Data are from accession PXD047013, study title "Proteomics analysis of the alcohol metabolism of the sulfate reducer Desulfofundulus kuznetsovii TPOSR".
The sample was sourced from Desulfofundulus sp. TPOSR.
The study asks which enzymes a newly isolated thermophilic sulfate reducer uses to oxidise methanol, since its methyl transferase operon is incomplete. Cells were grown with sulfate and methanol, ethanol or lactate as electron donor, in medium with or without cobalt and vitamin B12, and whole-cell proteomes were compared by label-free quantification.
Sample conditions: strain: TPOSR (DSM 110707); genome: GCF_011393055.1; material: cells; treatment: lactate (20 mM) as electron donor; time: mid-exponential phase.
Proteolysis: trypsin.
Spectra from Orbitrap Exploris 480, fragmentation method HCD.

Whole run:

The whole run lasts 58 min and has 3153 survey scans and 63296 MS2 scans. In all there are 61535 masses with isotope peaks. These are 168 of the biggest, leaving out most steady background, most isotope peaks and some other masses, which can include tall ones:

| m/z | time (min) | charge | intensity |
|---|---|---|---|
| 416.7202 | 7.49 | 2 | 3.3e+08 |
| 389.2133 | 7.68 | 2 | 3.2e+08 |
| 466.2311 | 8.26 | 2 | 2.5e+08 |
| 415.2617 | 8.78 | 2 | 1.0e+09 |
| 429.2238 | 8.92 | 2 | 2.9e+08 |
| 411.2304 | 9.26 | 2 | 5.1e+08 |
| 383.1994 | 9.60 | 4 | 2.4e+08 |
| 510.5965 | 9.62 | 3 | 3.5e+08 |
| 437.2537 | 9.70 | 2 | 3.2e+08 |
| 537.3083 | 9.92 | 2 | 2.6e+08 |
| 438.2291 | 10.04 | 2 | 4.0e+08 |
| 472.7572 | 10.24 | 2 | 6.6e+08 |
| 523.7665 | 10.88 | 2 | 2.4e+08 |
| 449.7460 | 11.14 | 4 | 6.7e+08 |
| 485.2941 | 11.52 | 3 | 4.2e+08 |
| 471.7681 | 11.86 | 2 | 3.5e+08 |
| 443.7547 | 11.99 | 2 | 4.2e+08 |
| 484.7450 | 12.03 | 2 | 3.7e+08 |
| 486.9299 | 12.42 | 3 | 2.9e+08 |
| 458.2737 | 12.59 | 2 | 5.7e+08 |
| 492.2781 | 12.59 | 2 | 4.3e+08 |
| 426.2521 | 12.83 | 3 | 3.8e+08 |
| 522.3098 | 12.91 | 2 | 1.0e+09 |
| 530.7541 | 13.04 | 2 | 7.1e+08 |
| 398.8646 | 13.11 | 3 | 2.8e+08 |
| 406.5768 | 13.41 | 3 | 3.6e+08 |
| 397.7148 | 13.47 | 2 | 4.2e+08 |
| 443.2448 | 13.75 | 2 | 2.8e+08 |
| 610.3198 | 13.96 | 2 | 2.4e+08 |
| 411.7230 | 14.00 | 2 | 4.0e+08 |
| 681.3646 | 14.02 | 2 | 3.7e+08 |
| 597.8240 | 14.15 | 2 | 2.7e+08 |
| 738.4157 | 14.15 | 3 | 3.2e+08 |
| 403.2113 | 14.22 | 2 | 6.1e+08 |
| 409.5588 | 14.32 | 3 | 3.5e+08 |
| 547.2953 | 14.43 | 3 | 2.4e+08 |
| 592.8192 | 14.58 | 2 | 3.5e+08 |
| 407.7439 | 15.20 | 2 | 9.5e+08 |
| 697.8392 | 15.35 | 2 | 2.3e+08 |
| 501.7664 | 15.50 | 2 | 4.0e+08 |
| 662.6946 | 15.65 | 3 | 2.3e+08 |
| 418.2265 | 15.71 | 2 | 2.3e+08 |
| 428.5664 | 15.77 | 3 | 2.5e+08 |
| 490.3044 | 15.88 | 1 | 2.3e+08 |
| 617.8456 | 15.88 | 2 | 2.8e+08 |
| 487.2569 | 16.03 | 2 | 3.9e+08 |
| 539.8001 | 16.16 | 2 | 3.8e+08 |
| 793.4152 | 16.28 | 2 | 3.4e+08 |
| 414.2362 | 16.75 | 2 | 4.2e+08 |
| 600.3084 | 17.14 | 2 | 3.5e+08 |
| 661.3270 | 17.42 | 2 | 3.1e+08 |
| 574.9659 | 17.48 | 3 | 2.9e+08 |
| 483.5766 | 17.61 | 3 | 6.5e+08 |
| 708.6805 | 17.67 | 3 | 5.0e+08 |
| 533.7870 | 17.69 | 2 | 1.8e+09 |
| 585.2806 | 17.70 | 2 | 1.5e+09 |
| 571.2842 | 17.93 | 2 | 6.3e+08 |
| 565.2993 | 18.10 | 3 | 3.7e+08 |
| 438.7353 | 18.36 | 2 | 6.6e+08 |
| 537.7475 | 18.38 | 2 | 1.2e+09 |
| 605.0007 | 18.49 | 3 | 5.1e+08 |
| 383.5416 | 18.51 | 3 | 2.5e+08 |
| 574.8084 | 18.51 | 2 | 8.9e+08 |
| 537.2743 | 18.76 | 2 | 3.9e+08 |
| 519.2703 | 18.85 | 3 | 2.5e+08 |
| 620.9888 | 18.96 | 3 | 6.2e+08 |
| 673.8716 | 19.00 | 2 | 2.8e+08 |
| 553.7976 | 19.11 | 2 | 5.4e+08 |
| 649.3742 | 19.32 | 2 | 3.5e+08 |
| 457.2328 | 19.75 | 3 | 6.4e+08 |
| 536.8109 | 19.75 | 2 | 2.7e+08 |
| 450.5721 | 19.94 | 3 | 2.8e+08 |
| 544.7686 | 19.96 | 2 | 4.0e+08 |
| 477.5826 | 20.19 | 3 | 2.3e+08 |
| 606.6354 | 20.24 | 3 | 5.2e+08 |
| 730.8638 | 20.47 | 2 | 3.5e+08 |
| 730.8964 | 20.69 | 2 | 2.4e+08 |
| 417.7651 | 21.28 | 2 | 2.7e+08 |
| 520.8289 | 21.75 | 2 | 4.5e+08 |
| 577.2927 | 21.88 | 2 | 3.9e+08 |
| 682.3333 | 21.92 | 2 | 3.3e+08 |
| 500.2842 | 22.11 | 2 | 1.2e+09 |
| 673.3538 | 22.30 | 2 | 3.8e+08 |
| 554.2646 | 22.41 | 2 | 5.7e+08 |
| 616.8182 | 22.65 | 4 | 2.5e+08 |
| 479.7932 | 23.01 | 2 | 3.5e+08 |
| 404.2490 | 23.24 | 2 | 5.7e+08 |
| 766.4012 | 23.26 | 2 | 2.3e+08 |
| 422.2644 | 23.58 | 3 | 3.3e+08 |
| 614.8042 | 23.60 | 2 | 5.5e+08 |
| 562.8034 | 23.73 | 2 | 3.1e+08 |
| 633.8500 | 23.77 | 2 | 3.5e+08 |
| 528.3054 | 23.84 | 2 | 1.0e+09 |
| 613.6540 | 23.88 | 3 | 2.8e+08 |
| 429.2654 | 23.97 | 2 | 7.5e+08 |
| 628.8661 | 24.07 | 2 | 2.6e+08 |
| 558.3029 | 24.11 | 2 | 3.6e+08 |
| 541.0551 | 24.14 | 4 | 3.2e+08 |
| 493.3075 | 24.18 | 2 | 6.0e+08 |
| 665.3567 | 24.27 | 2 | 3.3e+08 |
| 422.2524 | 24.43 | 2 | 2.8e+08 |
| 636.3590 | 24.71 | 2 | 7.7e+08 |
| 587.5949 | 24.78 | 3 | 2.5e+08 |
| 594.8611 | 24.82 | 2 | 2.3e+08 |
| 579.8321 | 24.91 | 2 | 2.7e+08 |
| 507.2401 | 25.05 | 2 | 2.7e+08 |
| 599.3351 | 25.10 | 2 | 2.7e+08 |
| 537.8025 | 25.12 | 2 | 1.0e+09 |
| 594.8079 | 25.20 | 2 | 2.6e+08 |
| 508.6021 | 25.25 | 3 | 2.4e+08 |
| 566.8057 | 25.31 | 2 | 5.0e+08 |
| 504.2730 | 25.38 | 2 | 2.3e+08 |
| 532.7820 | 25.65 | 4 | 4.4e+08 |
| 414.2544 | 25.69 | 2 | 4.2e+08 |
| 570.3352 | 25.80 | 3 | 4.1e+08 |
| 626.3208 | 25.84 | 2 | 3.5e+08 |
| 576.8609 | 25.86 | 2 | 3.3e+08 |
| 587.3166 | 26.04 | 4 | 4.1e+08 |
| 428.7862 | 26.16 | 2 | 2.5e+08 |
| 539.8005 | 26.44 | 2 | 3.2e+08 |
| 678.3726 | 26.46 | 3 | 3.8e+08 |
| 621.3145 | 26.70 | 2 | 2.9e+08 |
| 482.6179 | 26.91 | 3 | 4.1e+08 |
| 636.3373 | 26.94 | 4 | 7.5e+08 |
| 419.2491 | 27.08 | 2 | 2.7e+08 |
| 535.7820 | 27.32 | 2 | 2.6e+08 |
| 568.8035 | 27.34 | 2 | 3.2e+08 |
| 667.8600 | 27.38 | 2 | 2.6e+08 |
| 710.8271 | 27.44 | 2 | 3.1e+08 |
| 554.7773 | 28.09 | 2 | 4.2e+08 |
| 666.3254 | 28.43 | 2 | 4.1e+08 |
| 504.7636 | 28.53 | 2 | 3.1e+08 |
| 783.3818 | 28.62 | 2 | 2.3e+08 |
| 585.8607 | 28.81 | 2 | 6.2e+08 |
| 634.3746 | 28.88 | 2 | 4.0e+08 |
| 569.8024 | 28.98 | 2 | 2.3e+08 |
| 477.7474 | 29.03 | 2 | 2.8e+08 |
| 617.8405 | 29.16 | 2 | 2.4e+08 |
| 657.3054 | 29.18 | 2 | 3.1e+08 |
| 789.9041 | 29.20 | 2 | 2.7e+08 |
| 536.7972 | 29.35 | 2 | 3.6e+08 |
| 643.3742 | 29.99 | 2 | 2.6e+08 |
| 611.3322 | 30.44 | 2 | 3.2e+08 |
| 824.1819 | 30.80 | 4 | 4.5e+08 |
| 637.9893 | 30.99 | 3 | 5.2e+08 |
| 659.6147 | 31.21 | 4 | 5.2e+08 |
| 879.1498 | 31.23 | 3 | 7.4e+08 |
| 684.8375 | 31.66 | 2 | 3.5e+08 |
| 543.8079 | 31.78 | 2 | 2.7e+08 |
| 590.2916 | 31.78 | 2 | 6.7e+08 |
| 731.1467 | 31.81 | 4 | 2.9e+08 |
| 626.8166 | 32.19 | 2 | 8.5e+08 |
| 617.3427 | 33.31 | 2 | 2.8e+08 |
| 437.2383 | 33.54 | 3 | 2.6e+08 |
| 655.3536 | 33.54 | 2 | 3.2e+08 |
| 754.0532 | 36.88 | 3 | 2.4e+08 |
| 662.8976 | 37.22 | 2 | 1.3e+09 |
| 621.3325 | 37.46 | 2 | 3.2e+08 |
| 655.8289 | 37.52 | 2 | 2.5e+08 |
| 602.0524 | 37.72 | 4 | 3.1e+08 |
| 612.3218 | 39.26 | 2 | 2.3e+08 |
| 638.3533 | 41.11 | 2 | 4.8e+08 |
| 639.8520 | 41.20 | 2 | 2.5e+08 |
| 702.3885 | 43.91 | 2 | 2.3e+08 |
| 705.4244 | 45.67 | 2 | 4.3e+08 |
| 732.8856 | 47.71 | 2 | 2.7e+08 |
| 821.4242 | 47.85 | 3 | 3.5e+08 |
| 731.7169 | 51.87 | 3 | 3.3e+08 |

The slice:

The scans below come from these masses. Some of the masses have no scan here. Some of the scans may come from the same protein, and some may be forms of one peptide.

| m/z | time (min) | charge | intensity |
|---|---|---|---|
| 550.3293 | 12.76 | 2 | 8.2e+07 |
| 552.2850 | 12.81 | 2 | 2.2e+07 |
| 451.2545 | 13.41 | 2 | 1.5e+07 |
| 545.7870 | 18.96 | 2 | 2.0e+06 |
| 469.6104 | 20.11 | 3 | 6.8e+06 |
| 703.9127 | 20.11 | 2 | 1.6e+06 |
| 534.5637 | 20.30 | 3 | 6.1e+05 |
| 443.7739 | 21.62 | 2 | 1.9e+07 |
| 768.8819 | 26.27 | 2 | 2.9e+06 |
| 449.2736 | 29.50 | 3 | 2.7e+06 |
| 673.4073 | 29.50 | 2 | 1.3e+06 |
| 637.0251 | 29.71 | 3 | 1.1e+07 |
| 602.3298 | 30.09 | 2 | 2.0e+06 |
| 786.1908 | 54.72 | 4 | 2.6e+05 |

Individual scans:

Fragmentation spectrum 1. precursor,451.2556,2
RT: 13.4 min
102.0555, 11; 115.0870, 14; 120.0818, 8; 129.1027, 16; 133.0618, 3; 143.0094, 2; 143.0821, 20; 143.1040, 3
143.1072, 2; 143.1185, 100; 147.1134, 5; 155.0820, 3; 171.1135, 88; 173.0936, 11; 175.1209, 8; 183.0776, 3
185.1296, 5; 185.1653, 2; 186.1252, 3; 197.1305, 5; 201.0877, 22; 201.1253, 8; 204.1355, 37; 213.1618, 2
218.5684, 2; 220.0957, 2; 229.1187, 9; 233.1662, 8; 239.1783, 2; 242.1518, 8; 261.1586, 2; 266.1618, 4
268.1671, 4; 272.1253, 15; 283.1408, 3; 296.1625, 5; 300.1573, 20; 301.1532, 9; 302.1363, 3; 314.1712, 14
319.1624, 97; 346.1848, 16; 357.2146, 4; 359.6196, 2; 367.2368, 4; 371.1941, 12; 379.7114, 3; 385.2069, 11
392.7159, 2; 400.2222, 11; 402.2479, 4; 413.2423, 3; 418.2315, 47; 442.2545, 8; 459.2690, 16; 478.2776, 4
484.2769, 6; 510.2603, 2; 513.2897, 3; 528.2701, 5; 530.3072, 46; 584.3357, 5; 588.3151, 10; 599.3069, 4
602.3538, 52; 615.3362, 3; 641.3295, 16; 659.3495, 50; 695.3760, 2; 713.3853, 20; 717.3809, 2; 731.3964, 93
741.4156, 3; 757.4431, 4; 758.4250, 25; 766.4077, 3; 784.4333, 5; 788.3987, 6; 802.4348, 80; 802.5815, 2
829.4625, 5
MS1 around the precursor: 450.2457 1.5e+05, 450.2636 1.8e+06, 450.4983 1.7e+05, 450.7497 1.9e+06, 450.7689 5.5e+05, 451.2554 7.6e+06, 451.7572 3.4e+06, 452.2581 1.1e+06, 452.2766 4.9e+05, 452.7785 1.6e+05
Rank 1: VAEALVN(deam)GK - near certain
From: UPF0251 protein SAMN02745219_01049 (SAMN02745219_01049, A0A1M6DY21, Desulfofundulus thermosubterraneus)
Fragment annotation: immonium E = 102.0555 | y1-H2O+ = 129.1027 | a2+ = 143.1185 | y1+ = 147.1134 | b2+ = 171.1135 | int AE-CO = 173.0936 | int AE-H2O = 183.0776 | int AL = 185.1296 | int LV-CO = 185.1653 | y2-H2O+ = 186.1252 | int AE = 201.0877 | y2+ = 204.1355 | int LV = 213.1618 | y5++ = 266.1618 | int AEA = 272.1253 | int EAL-H2O = 296.1625 | b3+ = 300.1573 | y3-H2O+ = 301.1532 | y3-NH3+ = 302.1363 | int EAL = 314.1712 | y3+ = 319.1624 | b4+ = 371.1941 | int AEAL = 385.2069 | y8-H2O++ = 392.7159 | y4-H2O+ = 400.2222 | int EALV = 413.2423 | y4+ = 418.2315 | p-H2O++ = 442.2545 | b5+ = 484.2769 | y6+ = 602.3538 | y7-H2O+ = 713.3853 | y7+ = 731.3964 | y8+ = 802.4348

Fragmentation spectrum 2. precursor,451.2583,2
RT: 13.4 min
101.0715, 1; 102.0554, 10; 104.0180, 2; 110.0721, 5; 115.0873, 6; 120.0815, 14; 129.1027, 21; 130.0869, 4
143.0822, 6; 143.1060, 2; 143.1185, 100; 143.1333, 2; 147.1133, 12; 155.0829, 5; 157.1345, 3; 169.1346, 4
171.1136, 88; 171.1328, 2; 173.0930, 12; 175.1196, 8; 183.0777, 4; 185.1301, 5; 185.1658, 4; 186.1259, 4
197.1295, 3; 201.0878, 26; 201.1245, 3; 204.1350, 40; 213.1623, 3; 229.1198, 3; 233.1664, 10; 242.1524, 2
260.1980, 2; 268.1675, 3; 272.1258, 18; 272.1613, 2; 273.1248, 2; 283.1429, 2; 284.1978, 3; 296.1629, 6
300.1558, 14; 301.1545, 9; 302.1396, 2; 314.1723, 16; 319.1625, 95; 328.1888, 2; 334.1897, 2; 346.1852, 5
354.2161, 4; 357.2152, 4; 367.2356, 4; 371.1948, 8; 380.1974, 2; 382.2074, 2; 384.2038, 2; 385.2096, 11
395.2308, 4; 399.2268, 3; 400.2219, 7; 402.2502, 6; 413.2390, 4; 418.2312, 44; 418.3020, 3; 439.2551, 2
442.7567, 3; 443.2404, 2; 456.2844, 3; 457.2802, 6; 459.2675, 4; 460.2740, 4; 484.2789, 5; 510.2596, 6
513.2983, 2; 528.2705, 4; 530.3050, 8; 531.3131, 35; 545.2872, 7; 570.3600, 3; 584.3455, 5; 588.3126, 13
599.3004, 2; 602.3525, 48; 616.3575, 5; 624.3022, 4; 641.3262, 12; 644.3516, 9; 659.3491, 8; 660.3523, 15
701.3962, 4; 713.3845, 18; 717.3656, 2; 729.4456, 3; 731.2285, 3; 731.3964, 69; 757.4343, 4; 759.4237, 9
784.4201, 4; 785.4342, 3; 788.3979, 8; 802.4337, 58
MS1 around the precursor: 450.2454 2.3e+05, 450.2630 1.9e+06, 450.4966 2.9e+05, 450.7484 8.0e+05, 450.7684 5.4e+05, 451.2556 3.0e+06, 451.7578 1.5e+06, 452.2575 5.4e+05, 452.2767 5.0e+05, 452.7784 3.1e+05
Same precursor as scan 1 and at about the same time. The peaks in common include that scan's b5+, y1+, y2+, y3+, y4+, y6+, y7+ and y8+.
Rank 1: VAEALVN(deam)GK - very likely
From: UPF0251 protein SAMN02745219_01049 (SAMN02745219_01049, A0A1M6DY21, Desulfofundulus thermosubterraneus)
Fragment annotation: immonium E = 102.0554 | y1-H2O+ = 129.1027 | y1-NH3+ = 130.0869 | a2+ = 143.1185 | y1+ = 147.1133 | int AL-CO = 157.1345 | b2+ = 171.1136 | int AE-CO = 173.0930 | int AE-H2O = 183.0777 | int AL = 185.1301 | int LV-CO = 185.1658 | y2-H2O+ = 186.1259 | int AE = 201.0878 | y2+ = 204.1350 | int LV = 213.1623 | int AEA = 272.1258 | a3+ = 272.1613 | int ALV = 284.1978 | int EAL-H2O = 296.1629 | b3+ = 300.1558 | y3-H2O+ = 301.1545 | y3-NH3+ = 302.1396 | int EAL = 314.1723 | y3+ = 319.1625 | int LVN(deam) = 328.1888 | b4+ = 371.1948 | int AEAL = 385.2096 | int ALVN(deam) = 399.2268 | y4-H2O+ = 400.2219 | int EALV = 413.2390 | y4+ = 418.2312 | a5+ = 456.2844 | b5+ = 484.2789 | y5+ = 531.3131 | y6+ = 602.3525 | y7-H2O+ = 713.3845 | y7+ = 731.3964 | y8-H2O+ = 784.4201 | y8+ = 802.4337

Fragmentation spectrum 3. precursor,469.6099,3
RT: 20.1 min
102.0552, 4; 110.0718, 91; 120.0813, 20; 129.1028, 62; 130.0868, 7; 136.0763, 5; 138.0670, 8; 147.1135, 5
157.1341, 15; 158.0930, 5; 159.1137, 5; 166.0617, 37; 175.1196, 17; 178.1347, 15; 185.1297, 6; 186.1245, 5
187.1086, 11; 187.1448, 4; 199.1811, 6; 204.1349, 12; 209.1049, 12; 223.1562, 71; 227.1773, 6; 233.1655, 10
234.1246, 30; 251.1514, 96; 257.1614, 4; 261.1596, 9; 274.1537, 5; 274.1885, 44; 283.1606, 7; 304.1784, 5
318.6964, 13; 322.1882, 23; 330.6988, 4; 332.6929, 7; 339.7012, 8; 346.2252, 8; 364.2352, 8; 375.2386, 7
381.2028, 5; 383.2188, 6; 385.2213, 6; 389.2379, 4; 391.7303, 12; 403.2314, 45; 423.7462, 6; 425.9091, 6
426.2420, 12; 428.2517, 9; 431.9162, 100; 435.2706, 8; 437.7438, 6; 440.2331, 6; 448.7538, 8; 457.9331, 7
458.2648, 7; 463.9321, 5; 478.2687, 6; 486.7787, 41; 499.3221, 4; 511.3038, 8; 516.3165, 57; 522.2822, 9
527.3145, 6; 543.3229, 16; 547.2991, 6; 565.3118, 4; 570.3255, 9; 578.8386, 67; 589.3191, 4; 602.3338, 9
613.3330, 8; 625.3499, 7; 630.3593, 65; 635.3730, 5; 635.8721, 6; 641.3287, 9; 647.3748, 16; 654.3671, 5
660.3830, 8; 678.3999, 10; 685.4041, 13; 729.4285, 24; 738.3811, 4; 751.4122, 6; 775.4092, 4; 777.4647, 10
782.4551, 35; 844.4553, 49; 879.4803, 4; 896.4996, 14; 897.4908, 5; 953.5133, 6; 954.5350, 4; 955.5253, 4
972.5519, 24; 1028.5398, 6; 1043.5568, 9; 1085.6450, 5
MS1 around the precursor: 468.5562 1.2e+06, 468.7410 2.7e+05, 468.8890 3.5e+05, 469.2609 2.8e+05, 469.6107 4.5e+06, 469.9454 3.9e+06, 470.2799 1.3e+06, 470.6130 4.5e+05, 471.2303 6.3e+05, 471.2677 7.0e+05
Rank 1: LHALKDVNLEVR - near certain
From: Amino acid ABC transporter ATP-binding protein, PAAT family (TC 3.A.1.3.-) (SAMN02745219_03355, A0A1M6M7Z5, Desulfofundulus thermosubterraneus)
Fragment annotation: immonium E = 102.0552 | immonium H = 110.0718 | int AL-CO = 157.1341 | y1-NH3+ = 158.0930 | y1+ = 175.1196 | int AL = 185.1297 | int HA = 209.1049 | a2+ = 223.1562 | b2+ = 251.1514 | y2-NH3+ = 257.1614 | y2+ = 274.1885 | b3-H2O+ = 304.1784 | b3+ = 322.1882 | b6-H2O++ = 330.6988 | b6++ = 339.7012 | y3-H2O+ = 385.2213 | b7++ = 389.2379 | y3+ = 403.2314 | int ALKD = 428.2517 | y11+++ = 431.9162 | b4+ = 435.2706 | b8-NH3++ = 437.7438 | p-NH3+++ = 463.9321 | y8-NH3++ = 478.2687 | y8++ = 486.7787 | y4+ = 516.3165 | y9++ = 543.3229 | y10-NH3++ = 570.3255 | y10++ = 578.8386 | y5-NH3+ = 613.3330 | y5+ = 630.3593 | y11++ = 647.3748 | b6-H2O+ = 660.3830 | b6+ = 678.3999 | y6+ = 729.4285 | b7+ = 777.4647 | y7+ = 844.4553 | y8-H2O+ = 954.5350 | y8-NH3+ = 955.5253 | y8+ = 972.5519 | y9+ = 1085.6450

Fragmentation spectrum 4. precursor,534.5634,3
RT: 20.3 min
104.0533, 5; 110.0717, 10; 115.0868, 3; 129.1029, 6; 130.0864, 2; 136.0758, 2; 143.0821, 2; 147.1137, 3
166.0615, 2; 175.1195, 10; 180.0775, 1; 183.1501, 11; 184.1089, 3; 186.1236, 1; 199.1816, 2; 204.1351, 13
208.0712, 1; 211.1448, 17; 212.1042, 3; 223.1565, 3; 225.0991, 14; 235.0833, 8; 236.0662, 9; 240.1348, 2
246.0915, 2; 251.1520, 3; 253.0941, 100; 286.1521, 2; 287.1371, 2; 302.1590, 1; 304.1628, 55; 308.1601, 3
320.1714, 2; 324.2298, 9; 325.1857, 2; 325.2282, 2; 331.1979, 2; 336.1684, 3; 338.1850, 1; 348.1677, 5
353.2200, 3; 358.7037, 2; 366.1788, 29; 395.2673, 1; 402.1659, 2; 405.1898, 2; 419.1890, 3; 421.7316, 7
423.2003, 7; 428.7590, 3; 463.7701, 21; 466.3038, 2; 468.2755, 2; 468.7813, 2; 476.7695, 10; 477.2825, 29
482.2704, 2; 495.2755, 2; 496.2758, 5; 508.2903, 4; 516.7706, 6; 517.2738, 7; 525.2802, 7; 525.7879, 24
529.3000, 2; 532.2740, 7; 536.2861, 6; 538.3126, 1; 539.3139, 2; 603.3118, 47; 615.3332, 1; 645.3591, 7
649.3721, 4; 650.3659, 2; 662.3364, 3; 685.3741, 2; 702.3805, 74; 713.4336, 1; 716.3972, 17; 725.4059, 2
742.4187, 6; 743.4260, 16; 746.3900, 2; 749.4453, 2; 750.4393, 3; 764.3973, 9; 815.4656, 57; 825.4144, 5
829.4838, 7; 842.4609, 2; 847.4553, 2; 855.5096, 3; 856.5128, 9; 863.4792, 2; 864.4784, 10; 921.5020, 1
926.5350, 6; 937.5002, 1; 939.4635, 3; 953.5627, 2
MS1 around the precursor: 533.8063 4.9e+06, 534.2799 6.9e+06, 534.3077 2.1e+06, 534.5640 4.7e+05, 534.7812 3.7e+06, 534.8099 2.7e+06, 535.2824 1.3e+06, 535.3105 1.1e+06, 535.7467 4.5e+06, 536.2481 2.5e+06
Rank 1: not identified

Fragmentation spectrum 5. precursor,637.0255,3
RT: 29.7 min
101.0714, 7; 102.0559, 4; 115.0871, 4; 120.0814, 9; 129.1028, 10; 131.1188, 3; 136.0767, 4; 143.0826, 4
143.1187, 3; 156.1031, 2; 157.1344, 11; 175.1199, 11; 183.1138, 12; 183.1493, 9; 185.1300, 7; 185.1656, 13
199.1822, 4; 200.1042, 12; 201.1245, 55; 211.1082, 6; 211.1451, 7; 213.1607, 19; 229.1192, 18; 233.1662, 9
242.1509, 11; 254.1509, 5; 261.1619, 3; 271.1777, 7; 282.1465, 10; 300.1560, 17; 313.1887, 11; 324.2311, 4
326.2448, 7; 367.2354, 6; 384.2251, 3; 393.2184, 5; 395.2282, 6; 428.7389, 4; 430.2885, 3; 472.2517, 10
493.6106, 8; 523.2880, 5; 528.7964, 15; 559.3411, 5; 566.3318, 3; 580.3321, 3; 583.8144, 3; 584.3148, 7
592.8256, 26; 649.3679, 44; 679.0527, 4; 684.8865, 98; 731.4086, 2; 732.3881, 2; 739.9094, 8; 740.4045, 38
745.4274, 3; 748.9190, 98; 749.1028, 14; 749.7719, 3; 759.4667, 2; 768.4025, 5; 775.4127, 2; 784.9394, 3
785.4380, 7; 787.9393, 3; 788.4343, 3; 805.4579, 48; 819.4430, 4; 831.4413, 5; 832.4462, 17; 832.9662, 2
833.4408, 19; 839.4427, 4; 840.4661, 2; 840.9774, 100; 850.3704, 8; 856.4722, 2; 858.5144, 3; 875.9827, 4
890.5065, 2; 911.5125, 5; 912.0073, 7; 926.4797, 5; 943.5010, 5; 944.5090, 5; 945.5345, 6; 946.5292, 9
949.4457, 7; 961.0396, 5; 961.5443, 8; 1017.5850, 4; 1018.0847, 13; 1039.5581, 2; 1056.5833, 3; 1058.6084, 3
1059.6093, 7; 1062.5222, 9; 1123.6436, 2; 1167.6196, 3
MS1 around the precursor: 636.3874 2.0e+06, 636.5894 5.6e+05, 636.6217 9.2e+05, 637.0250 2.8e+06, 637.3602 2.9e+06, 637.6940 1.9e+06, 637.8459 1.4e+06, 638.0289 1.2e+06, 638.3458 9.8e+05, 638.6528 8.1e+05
Rank 1: no reliable match

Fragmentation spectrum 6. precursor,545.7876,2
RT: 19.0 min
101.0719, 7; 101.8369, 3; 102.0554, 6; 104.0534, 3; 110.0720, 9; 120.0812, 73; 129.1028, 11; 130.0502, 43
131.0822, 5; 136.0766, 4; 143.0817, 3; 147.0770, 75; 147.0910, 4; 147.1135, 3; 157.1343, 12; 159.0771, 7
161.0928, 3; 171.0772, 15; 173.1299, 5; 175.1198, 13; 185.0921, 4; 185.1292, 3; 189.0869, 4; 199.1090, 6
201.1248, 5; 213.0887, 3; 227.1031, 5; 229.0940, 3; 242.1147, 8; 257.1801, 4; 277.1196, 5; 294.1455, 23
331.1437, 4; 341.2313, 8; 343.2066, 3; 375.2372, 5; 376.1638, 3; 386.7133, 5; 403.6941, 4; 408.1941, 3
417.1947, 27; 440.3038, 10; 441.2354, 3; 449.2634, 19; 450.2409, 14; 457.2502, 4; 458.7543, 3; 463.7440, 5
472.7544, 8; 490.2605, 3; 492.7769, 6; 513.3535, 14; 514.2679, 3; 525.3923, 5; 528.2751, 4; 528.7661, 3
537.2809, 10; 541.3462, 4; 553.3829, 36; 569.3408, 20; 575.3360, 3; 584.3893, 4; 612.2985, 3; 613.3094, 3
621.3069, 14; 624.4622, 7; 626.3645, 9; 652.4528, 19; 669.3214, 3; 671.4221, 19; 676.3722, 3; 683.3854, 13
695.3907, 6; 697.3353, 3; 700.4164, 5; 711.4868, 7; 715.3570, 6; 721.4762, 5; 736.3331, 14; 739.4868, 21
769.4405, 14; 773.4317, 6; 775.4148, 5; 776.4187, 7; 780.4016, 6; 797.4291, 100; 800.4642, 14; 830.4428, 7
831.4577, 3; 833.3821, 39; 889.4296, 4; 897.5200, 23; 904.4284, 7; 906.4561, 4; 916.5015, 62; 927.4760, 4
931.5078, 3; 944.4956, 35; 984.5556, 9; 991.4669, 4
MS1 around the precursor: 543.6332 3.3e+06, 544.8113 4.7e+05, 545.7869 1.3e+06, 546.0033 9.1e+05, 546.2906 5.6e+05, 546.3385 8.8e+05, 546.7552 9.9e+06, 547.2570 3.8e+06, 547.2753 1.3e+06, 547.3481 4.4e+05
Rank 1: AIRVEGGNFQ - near certain
From: UPF0251 protein SAMN02745219_01049 (SAMN02745219_01049, A0A1M6DY21, Desulfofundulus thermosubterraneus)
Fragment annotation: immonium Q = 101.0719 | immonium E = 102.0554 | immonium F = 120.0812 | y1-NH3+ = 130.0502 | y1+ = 147.0770 | a2+ = 157.1343 | b2+ = 185.1292 | int GGN = 229.0940 | y2-NH3+ = 277.1196 | y2+ = 294.1455 | b3+ = 341.2313 | int GGNF = 376.1638 | y3+ = 408.1941 | b4+ = 440.3038 | b9-H2O++ = 463.7440 | b9++ = 472.7544 | a5+ = 541.3462 | b5+ = 569.3408 | b6+ = 626.3645 | b7+ = 683.3854 | b8-NH3+ = 780.4016 | b8+ = 797.4291 | y8+ = 906.4561 | a9+ = 916.5015 | b9-NH3+ = 927.4760 | b9+ = 944.4956

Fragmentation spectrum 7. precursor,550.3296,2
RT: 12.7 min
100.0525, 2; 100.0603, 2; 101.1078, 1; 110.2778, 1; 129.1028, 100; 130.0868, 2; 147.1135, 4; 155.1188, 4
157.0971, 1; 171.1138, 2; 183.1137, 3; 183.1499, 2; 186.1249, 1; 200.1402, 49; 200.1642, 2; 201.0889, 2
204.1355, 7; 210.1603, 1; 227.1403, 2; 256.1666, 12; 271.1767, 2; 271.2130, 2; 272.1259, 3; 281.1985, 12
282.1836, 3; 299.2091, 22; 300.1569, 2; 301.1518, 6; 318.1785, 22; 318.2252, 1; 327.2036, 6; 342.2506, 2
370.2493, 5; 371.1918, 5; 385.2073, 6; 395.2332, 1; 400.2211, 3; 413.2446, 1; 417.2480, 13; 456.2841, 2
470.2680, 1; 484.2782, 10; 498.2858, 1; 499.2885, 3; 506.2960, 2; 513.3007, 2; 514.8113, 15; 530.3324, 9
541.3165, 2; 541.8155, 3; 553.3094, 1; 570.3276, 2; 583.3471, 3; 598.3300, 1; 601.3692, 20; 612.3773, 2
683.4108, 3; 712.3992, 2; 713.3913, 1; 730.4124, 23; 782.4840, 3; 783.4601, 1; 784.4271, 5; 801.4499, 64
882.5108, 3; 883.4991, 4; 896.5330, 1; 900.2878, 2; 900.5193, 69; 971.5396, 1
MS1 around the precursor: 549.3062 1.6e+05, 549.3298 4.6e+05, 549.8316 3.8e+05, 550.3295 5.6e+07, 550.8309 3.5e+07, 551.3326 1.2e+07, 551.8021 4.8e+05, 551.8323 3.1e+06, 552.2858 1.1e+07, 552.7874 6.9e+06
Rank 1: AKVAEALVNGK - near certain
From: UPF0251 protein SAMN02745219_01049 (SAMN02745219_01049, A0A1M6DY21, Desulfofundulus thermosubterraneus)
Fragment annotation: immonium K = 101.1078 | y1-H2O+ = 129.1028 | y1-NH3+ = 130.0868 | y1+ = 147.1135 | int VA = 171.1138 | b2-NH3+ = 183.1137 | y2-H2O+ = 186.1249 | b2+ = 200.1402 | int AE = 201.0889 | y2+ = 204.1355 | a3+ = 271.2130 | int AEA = 272.1259 | b3-H2O+ = 281.1985 | b3-NH3+ = 282.1836 | b3+ = 299.2091 | int VAE = 300.1569 | y3-NH3+ = 301.1518 | y3+ = 318.1785 | int LVN = 327.2036 | a4+ = 342.2506 | b4+ = 370.2493 | int VAEA = 371.1918 | int AEAL = 385.2073 | y4-NH3+ = 400.2211 | int EALV = 413.2446 | y4+ = 417.2480 | b5+ = 499.2885 | y10-NH3++ = 506.2960 | y5-NH3+ = 513.3007 | y10++ = 514.8113 | y5+ = 530.3324 | p-NH3++ = 541.8155 | b6+ = 570.3276 | y6+ = 601.3692 | b7+ = 683.4108 | y7-H2O+ = 712.3992 | y7-NH3+ = 713.3913 | y7+ = 730.4124 | b8+ = 782.4840 | y8-NH3+ = 784.4271 | y8+ = 801.4499 | y9-H2O+ = 882.5108 | y9-NH3+ = 883.4991 | y9+ = 900.5193

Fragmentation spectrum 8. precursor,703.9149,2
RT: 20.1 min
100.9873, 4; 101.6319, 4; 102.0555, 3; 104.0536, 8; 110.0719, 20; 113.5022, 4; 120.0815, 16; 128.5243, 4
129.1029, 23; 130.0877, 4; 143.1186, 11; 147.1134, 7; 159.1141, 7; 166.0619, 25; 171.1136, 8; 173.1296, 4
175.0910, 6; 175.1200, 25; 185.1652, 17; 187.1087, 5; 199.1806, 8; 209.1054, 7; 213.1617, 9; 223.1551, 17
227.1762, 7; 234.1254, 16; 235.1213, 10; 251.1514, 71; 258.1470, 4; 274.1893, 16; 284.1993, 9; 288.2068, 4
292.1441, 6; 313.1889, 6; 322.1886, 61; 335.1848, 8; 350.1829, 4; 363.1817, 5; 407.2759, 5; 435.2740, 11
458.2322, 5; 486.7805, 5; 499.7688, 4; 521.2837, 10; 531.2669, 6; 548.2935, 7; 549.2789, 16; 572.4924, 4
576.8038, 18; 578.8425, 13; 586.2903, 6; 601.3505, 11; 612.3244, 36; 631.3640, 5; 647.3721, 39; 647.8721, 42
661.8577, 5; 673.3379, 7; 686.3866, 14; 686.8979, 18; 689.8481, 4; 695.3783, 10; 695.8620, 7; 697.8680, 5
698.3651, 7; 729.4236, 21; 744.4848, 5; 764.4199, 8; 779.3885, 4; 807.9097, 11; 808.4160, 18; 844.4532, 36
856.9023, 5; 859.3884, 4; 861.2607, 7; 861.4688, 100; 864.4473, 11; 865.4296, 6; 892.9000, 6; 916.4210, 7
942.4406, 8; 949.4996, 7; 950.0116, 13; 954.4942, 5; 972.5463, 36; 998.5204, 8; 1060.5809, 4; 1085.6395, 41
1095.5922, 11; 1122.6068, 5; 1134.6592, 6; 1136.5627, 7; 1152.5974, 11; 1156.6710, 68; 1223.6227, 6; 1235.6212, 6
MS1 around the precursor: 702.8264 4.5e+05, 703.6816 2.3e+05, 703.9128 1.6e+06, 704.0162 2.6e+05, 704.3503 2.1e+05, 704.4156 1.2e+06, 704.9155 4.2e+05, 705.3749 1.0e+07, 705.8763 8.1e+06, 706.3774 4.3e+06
Same neutral mass as scan 3, at another charge and at about the same time. The peaks in common include that scan's y2+, y6+, y7+, y8+, y8++, y9+, y10++ and y11++.
Rank 1: LHALKDVNLEVR - near certain
From: Amino acid ABC transporter ATP-binding protein, PAAT family (TC 3.A.1.3.-) (SAMN02745219_03355, A0A1M6M7Z5, Desulfofundulus thermosubterraneus)
Fragment annotation: immonium E = 102.0555 | immonium H = 110.0719 | y1+ = 175.1200 | a2+ = 223.1551 | b2+ = 251.1514 | y2+ = 274.1893 | b3+ = 322.1886 | a4+ = 407.2759 | b4+ = 435.2740 | y8++ = 486.7805 | y10++ = 578.8425 | y11++ = 647.3721 | y11++ isotope = 647.8721 | y6+ = 729.4236 | y7+ = 844.4532 | y8+ = 972.5463 | y9+ = 1085.6395 | y10+ = 1156.6710

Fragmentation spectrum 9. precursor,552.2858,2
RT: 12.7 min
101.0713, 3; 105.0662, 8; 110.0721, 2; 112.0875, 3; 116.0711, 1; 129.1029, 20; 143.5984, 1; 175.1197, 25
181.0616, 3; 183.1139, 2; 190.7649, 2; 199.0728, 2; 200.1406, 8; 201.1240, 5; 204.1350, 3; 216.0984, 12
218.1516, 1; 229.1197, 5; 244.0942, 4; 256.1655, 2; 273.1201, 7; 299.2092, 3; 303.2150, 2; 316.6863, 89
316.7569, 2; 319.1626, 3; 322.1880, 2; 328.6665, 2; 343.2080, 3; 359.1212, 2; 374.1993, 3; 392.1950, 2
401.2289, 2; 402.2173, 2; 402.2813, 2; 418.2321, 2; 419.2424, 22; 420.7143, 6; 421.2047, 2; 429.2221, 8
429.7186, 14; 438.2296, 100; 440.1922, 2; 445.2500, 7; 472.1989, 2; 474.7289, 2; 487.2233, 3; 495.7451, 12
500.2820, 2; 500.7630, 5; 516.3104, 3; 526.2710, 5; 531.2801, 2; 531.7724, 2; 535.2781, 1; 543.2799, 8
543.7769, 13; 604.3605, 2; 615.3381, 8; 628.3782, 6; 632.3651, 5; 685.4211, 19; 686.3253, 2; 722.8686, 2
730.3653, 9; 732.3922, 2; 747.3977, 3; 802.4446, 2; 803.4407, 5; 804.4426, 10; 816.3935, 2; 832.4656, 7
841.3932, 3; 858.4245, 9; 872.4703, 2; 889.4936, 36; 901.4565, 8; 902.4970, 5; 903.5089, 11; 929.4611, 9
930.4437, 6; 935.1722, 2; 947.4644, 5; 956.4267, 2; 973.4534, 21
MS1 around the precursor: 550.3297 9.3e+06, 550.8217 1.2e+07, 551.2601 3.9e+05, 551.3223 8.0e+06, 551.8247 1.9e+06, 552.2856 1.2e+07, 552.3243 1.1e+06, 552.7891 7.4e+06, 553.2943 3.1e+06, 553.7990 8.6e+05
Rank 1: IDQDGRPFR - near certain
From: UPF0251 protein SAMN02745219_01049 (SAMN02745219_01049, A0A1M6DY21, Desulfofundulus thermosubterraneus)
Fragment annotation: immonium Q = 101.0713 | immonium R-NH3 = 112.0875 | y1+ = 175.1197 | a2+ = 201.1240 | int DQ-CO = 216.0984 | b2+ = 229.1197 | int DQ = 244.0942 | y5++ = 316.6863 | y2+ = 322.1880 | int DQD = 359.1212 | y6++ = 374.1993 | y3-H2O+ = 401.2289 | y3-NH3+ = 402.2173 | y3+ = 419.2424 | y7-H2O++ = 429.2221 | y7-NH3++ = 429.7186 | y7++ = 438.2296 | b4+ = 472.1989 | y8-NH3++ = 487.2233 | y8++ = 495.7451 | p-H2O++ = 543.2799 | p-NH3++ = 543.7769 | y5-NH3+ = 615.3381 | y5+ = 632.3651 | y6-NH3+ = 730.3653 | y6+ = 747.3977 | y7-NH3+ = 858.4245 | a8+ = 901.4565 | b8+ = 929.4611 | y8-NH3+ = 973.4534

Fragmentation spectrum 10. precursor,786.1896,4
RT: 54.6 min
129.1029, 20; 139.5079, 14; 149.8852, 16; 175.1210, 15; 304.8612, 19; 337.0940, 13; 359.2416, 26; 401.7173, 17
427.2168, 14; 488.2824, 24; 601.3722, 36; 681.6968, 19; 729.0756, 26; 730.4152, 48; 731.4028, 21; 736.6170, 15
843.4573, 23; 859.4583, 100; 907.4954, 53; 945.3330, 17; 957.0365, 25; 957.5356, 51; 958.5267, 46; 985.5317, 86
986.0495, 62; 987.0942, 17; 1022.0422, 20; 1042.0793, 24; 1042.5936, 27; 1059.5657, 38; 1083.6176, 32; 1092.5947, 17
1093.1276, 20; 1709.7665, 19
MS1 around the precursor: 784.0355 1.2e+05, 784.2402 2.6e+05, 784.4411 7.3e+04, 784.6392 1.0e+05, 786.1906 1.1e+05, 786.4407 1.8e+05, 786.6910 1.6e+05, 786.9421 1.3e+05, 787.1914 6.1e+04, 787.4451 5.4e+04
Rank 1: LTFFKPAGVPLRDLEEVGLTVEELEAIR - very likely
From: UPF0251 protein SAMN02745219_01049 (SAMN02745219_01049, A0A1M6DY21, Desulfofundulus thermosubterraneus)
Fragment annotation: y1+ = 175.1210 | y3+ = 359.2416 | y4+ = 488.2824 | y5+ = 601.3722 | y6+ = 730.4152 | y7+ = 859.4583 | b16++ = 907.4954 | b17++ = 957.0365 | b17++ isotope = 957.5356 | y8+ = 958.5267 | b18++ = 985.5317 | b19++ = 1042.0793 | y9+ = 1059.5657 | b20-H2O++ = 1083.6176 | b20++ = 1092.5947

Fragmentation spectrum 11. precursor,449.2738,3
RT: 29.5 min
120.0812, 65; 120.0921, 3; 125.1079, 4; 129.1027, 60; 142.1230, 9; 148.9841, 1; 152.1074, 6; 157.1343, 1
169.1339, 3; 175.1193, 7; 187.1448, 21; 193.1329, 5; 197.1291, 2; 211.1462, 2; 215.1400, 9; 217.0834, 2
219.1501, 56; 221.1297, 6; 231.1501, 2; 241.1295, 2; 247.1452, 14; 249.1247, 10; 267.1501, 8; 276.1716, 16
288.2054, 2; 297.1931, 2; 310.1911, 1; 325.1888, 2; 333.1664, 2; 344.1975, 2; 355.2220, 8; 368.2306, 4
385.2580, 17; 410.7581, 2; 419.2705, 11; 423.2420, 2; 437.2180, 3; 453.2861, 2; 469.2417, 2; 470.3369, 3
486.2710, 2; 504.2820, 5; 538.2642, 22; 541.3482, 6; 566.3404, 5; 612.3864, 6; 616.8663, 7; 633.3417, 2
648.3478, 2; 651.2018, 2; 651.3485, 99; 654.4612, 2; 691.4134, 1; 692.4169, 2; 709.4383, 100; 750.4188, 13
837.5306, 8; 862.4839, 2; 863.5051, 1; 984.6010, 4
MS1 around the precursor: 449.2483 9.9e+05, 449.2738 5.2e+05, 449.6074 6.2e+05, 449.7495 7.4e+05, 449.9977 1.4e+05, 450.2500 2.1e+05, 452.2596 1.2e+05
Rank 1: LTFFKPAGVPLR - near certain
From: UPF0251 protein SAMN02745219_01049 (SAMN02745219_01049, A0A1M6DY21, Desulfofundulus thermosubterraneus)
Fragment annotation: immonium F = 120.0812 | y1+ = 175.1193 | a2+ = 187.1448 | y3++ = 193.1329 | b2-H2O+ = 197.1291 | int PL = 211.1462 | b2+ = 215.1400 | int TF-CO = 221.1297 | int TF = 249.1247 | int FK = 276.1716 | y2+ = 288.2054 | int KPA = 297.1931 | int PAGV = 325.1888 | b3-H2O+ = 344.1975 | y7++ = 355.2220 | y3-NH3+ = 368.2306 | y3+ = 385.2580 | y8-NH3++ = 410.7581 | y8++ = 419.2705 | int FFK = 423.2420 | y5+ = 541.3482 | y10++ = 566.3404 | y6+ = 612.3864 | y11++ = 616.8663 | y7-NH3+ = 692.4169 | y7+ = 709.4383 | y8+ = 837.5306 | b8+ = 862.4839 | y9+ = 984.6010

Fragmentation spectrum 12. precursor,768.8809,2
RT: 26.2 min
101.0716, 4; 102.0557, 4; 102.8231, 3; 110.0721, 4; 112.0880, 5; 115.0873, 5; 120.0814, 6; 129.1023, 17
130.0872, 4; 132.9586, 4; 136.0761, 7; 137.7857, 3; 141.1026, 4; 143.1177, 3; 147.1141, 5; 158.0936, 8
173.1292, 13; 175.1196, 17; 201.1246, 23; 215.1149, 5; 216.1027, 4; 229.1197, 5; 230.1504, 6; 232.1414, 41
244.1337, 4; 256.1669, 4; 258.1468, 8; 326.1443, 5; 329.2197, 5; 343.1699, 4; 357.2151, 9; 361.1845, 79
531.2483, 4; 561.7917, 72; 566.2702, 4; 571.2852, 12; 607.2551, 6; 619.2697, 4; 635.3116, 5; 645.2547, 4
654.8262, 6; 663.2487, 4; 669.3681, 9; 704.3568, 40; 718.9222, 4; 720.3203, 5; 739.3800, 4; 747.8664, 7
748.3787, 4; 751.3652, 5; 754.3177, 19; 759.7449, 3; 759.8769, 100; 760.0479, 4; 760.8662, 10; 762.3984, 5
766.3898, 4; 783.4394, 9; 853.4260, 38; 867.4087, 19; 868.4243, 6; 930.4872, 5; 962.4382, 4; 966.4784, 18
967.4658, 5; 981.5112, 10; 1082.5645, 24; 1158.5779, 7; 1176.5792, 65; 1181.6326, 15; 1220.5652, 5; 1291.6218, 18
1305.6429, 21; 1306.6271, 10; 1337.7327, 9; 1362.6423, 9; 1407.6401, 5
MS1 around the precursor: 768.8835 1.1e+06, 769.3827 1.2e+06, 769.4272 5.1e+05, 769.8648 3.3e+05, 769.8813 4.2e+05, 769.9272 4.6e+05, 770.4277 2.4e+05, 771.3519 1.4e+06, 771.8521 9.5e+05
Rank 1: EVADRVIFMDEGR - near certain
From: Amino acid ABC transporter ATP-binding protein, PAAT family (TC 3.A.1.3.-) (SAMN02745219_03355, A0A1M6M7Z5, Desulfofundulus thermosubterraneus)
Fragment annotation: a1+ = 102.0557 | immonium R-NH3 = 112.0880 | immonium F = 120.0814 | y1-NH3+ = 158.0936 | y1+ = 175.1196 | a2+ = 201.1246 | y2-NH3+ = 215.1149 | b2+ = 229.1197 | y2+ = 232.1414 | y3-H2O+ = 343.1699 | y3+ = 361.1845 | y9++ = 561.7917 | b5+ = 571.2852 | y5+ = 607.2551 | y11++ = 654.8262 | y12++ = 704.3568 | y6+ = 754.3177 | p-H2O++ = 759.8769 | b7+ = 783.4394 | y7+ = 867.4087 | y8+ = 966.4784 | b10-H2O+ = 1158.5779 | b10+ = 1176.5792 | y10-NH3+ = 1220.5652 | y11-NH3+ = 1291.6218 | b12+ = 1362.6423

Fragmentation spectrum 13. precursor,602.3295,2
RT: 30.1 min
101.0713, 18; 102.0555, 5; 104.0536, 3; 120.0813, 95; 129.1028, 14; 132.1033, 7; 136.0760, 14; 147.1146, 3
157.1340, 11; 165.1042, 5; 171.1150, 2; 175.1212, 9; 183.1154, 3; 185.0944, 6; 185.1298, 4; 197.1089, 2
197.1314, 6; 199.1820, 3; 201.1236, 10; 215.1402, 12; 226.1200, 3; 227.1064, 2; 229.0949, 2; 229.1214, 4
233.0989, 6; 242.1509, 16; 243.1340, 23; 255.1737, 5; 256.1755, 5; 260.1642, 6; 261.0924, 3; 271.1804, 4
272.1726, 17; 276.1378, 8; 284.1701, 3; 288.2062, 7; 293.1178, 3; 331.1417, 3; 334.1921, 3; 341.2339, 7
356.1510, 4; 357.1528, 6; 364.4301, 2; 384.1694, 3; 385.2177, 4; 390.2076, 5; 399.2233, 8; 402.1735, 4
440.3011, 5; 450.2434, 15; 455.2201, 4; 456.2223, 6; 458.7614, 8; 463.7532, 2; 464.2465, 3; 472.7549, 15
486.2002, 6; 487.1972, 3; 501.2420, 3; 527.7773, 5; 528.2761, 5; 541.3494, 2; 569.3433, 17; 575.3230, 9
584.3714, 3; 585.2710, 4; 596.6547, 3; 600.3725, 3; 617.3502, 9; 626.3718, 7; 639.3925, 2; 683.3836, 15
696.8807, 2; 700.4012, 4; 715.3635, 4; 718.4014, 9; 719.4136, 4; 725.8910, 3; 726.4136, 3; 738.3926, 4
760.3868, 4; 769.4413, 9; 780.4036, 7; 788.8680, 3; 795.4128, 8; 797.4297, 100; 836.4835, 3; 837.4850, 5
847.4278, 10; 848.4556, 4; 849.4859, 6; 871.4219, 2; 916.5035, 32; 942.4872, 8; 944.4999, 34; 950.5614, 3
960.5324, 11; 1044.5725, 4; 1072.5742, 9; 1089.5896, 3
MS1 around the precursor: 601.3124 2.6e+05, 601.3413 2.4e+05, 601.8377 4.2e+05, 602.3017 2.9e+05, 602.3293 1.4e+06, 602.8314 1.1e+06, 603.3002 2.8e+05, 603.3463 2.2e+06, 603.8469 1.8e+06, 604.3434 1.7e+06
Compared with scan 6, the neutral mass is about 113.08 Da heavier. Shared peaks include scan 6's b3+, b4+, b5+, b6+, b7+, b8+, b9+ and b9++. Moved by the same mass: that scan's y1+ to 260.1642 (y2+ here).
Rank 1: AIRVEGGNFQL - near certain
From: UPF0251 protein SAMN02745219_01049 (SAMN02745219_01049, A0A1M6DY21, Desulfofundulus thermosubterraneus)
Fragment annotation: immonium Q = 101.0713 | immonium E = 102.0555 | immonium F = 120.0813 | y1+ = 132.1033 | a2+ = 157.1340 | b2+ = 185.1298 | int VE-CO = 201.1236 | int GGN = 229.0949 | int VE = 229.1214 | y2-H2O+ = 242.1509 | y2-NH3+ = 243.1340 | y2+ = 260.1642 | int FQ = 276.1378 | b3+ = 341.2339 | y3-NH3+ = 390.2076 | b8++ = 399.2233 | b4+ = 440.3011 | b9-H2O++ = 463.7532 | b9-NH3++ = 464.2465 | b9++ = 472.7549 | b10-H2O++ = 527.7773 | b10-NH3++ = 528.2761 | a5+ = 541.3494 | b5+ = 569.3433 | b6+ = 626.3718 | b7+ = 683.3836 | a8+ = 769.4413 | b8-NH3+ = 780.4036 | b8+ = 797.4297 | a9+ = 916.5035 | b9+ = 944.4999 | a10+ = 1044.5725 | b10+ = 1072.5742

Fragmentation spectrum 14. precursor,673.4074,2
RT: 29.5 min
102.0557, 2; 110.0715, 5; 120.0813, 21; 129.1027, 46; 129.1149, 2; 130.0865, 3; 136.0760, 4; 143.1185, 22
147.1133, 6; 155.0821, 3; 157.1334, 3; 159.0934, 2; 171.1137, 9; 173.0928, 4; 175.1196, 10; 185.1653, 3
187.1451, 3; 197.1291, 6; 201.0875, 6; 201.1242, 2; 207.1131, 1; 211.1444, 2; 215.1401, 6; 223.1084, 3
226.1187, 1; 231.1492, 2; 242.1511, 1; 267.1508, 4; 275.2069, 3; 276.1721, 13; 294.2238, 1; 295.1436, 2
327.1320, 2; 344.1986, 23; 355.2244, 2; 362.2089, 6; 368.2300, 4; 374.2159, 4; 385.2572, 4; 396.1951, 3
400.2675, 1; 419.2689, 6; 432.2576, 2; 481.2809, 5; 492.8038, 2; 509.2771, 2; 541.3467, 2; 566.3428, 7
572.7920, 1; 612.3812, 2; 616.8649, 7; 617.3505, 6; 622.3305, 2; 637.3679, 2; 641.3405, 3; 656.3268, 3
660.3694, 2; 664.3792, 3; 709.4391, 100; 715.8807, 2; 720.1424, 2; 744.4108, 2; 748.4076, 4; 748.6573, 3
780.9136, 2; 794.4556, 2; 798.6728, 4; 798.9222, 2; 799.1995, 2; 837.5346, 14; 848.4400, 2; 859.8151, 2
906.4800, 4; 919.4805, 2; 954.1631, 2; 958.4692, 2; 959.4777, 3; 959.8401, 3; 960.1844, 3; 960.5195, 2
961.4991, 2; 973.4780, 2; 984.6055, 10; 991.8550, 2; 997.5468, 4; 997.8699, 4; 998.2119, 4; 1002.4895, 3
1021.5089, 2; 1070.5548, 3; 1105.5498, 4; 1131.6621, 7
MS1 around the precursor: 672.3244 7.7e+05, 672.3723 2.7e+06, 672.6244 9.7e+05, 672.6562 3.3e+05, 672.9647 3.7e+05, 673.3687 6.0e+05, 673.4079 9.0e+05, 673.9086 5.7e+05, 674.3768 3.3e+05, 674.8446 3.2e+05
Same neutral mass as scan 11, in a different charge state and at about the same time. Recurring here: that scan's y6+, y7+, y7++, y8+, y8++, y9+, y10++ and y11++.
Rank 1: LTFFKPAGVPLR - near certain
From: UPF0251 protein SAMN02745219_01049 (SAMN02745219_01049, A0A1M6DY21, Desulfofundulus thermosubterraneus)
Fragment annotation: immonium F = 120.0813 | immonium R = 129.1149 | y1+ = 175.1196 | a2+ = 187.1451 | b2-H2O+ = 197.1291 | int PL = 211.1444 | b2+ = 215.1401 | int PAG = 226.1187 | int FF-CO = 267.1508 | int FK = 276.1721 | int FF = 295.1436 | b3-H2O+ = 344.1986 | y7++ = 355.2244 | b3+ = 362.2089 | y3-NH3+ = 368.2300 | y3+ = 385.2572 | int TFF = 396.1951 | y8++ = 419.2689 | b9++ = 481.2809 | y9++ = 492.8038 | b4+ = 509.2771 | y5+ = 541.3467 | y10++ = 566.3428 | y6+ = 612.3812 | y11++ = 616.8649 | b5+ = 637.3679 | y7+ = 709.4391 | y8+ = 837.5346 | y9+ = 984.6055 | y10+ = 1131.6621

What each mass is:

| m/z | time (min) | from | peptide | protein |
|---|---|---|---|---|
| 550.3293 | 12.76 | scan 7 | AKVAEALVNGK | UPF0251 protein SAMN02745219_01049 (A0A1M6DY21) |
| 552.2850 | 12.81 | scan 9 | IDQDGRPFR | UPF0251 protein SAMN02745219_01049 (A0A1M6DY21) |
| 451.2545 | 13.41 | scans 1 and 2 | VAEALVN(deam)GK | UPF0251 protein SAMN02745219_01049 (A0A1M6DY21) |
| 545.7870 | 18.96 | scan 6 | AIRVEGGNFQ | UPF0251 protein SAMN02745219_01049 (A0A1M6DY21) |
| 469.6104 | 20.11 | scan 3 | LHALKDVNLEVR | Amino acid ABC transporter ATP-binding protein, PAAT family (TC 3.A.1.3.-) (A0A1M6M7Z5) |
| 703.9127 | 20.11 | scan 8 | LHALKDVNLEVR | Amino acid ABC transporter ATP-binding protein, PAAT family (TC 3.A.1.3.-) (A0A1M6M7Z5) |
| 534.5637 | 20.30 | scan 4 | unassigned | - |
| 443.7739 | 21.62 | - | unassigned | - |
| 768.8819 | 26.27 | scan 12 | EVADRVIFMDEGR | Amino acid ABC transporter ATP-binding protein, PAAT family (TC 3.A.1.3.-) (A0A1M6M7Z5) |
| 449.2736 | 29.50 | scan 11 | LTFFKPAGVPLR | UPF0251 protein SAMN02745219_01049 (A0A1M6DY21) |
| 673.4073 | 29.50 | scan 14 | LTFFKPAGVPLR | UPF0251 protein SAMN02745219_01049 (A0A1M6DY21) |
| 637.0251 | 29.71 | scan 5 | unassigned | - |
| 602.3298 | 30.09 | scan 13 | AIRVEGGNFQL | UPF0251 protein SAMN02745219_01049 (A0A1M6DY21) |
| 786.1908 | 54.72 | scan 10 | LTFFKPAGVPLRDLEEVGLTVEELEAIR | UPF0251 protein SAMN02745219_01049 (A0A1M6DY21) |

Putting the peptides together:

- Scans 1, 2, 6, 7, 9, 10, 11, 13 and 14: 7 peptides of UPF0251 protein SAMN02745219_01049 (SAMN02745219_01049, A0A1M6DY21, Desulfofundulus thermosubterraneus). These scans cover residues 16-43, 75-96 and 136-144 of its 161 residues.
- Scans 3, 8 and 12: 2 peptides of Amino acid ABC transporter ATP-binding protein, PAAT family (TC 3.A.1.3.-) (SAMN02745219_03355, A0A1M6M7Z5, Desulfofundulus thermosubterraneus). These scans cover residues 16-27 and 203-215 of its 261 residues.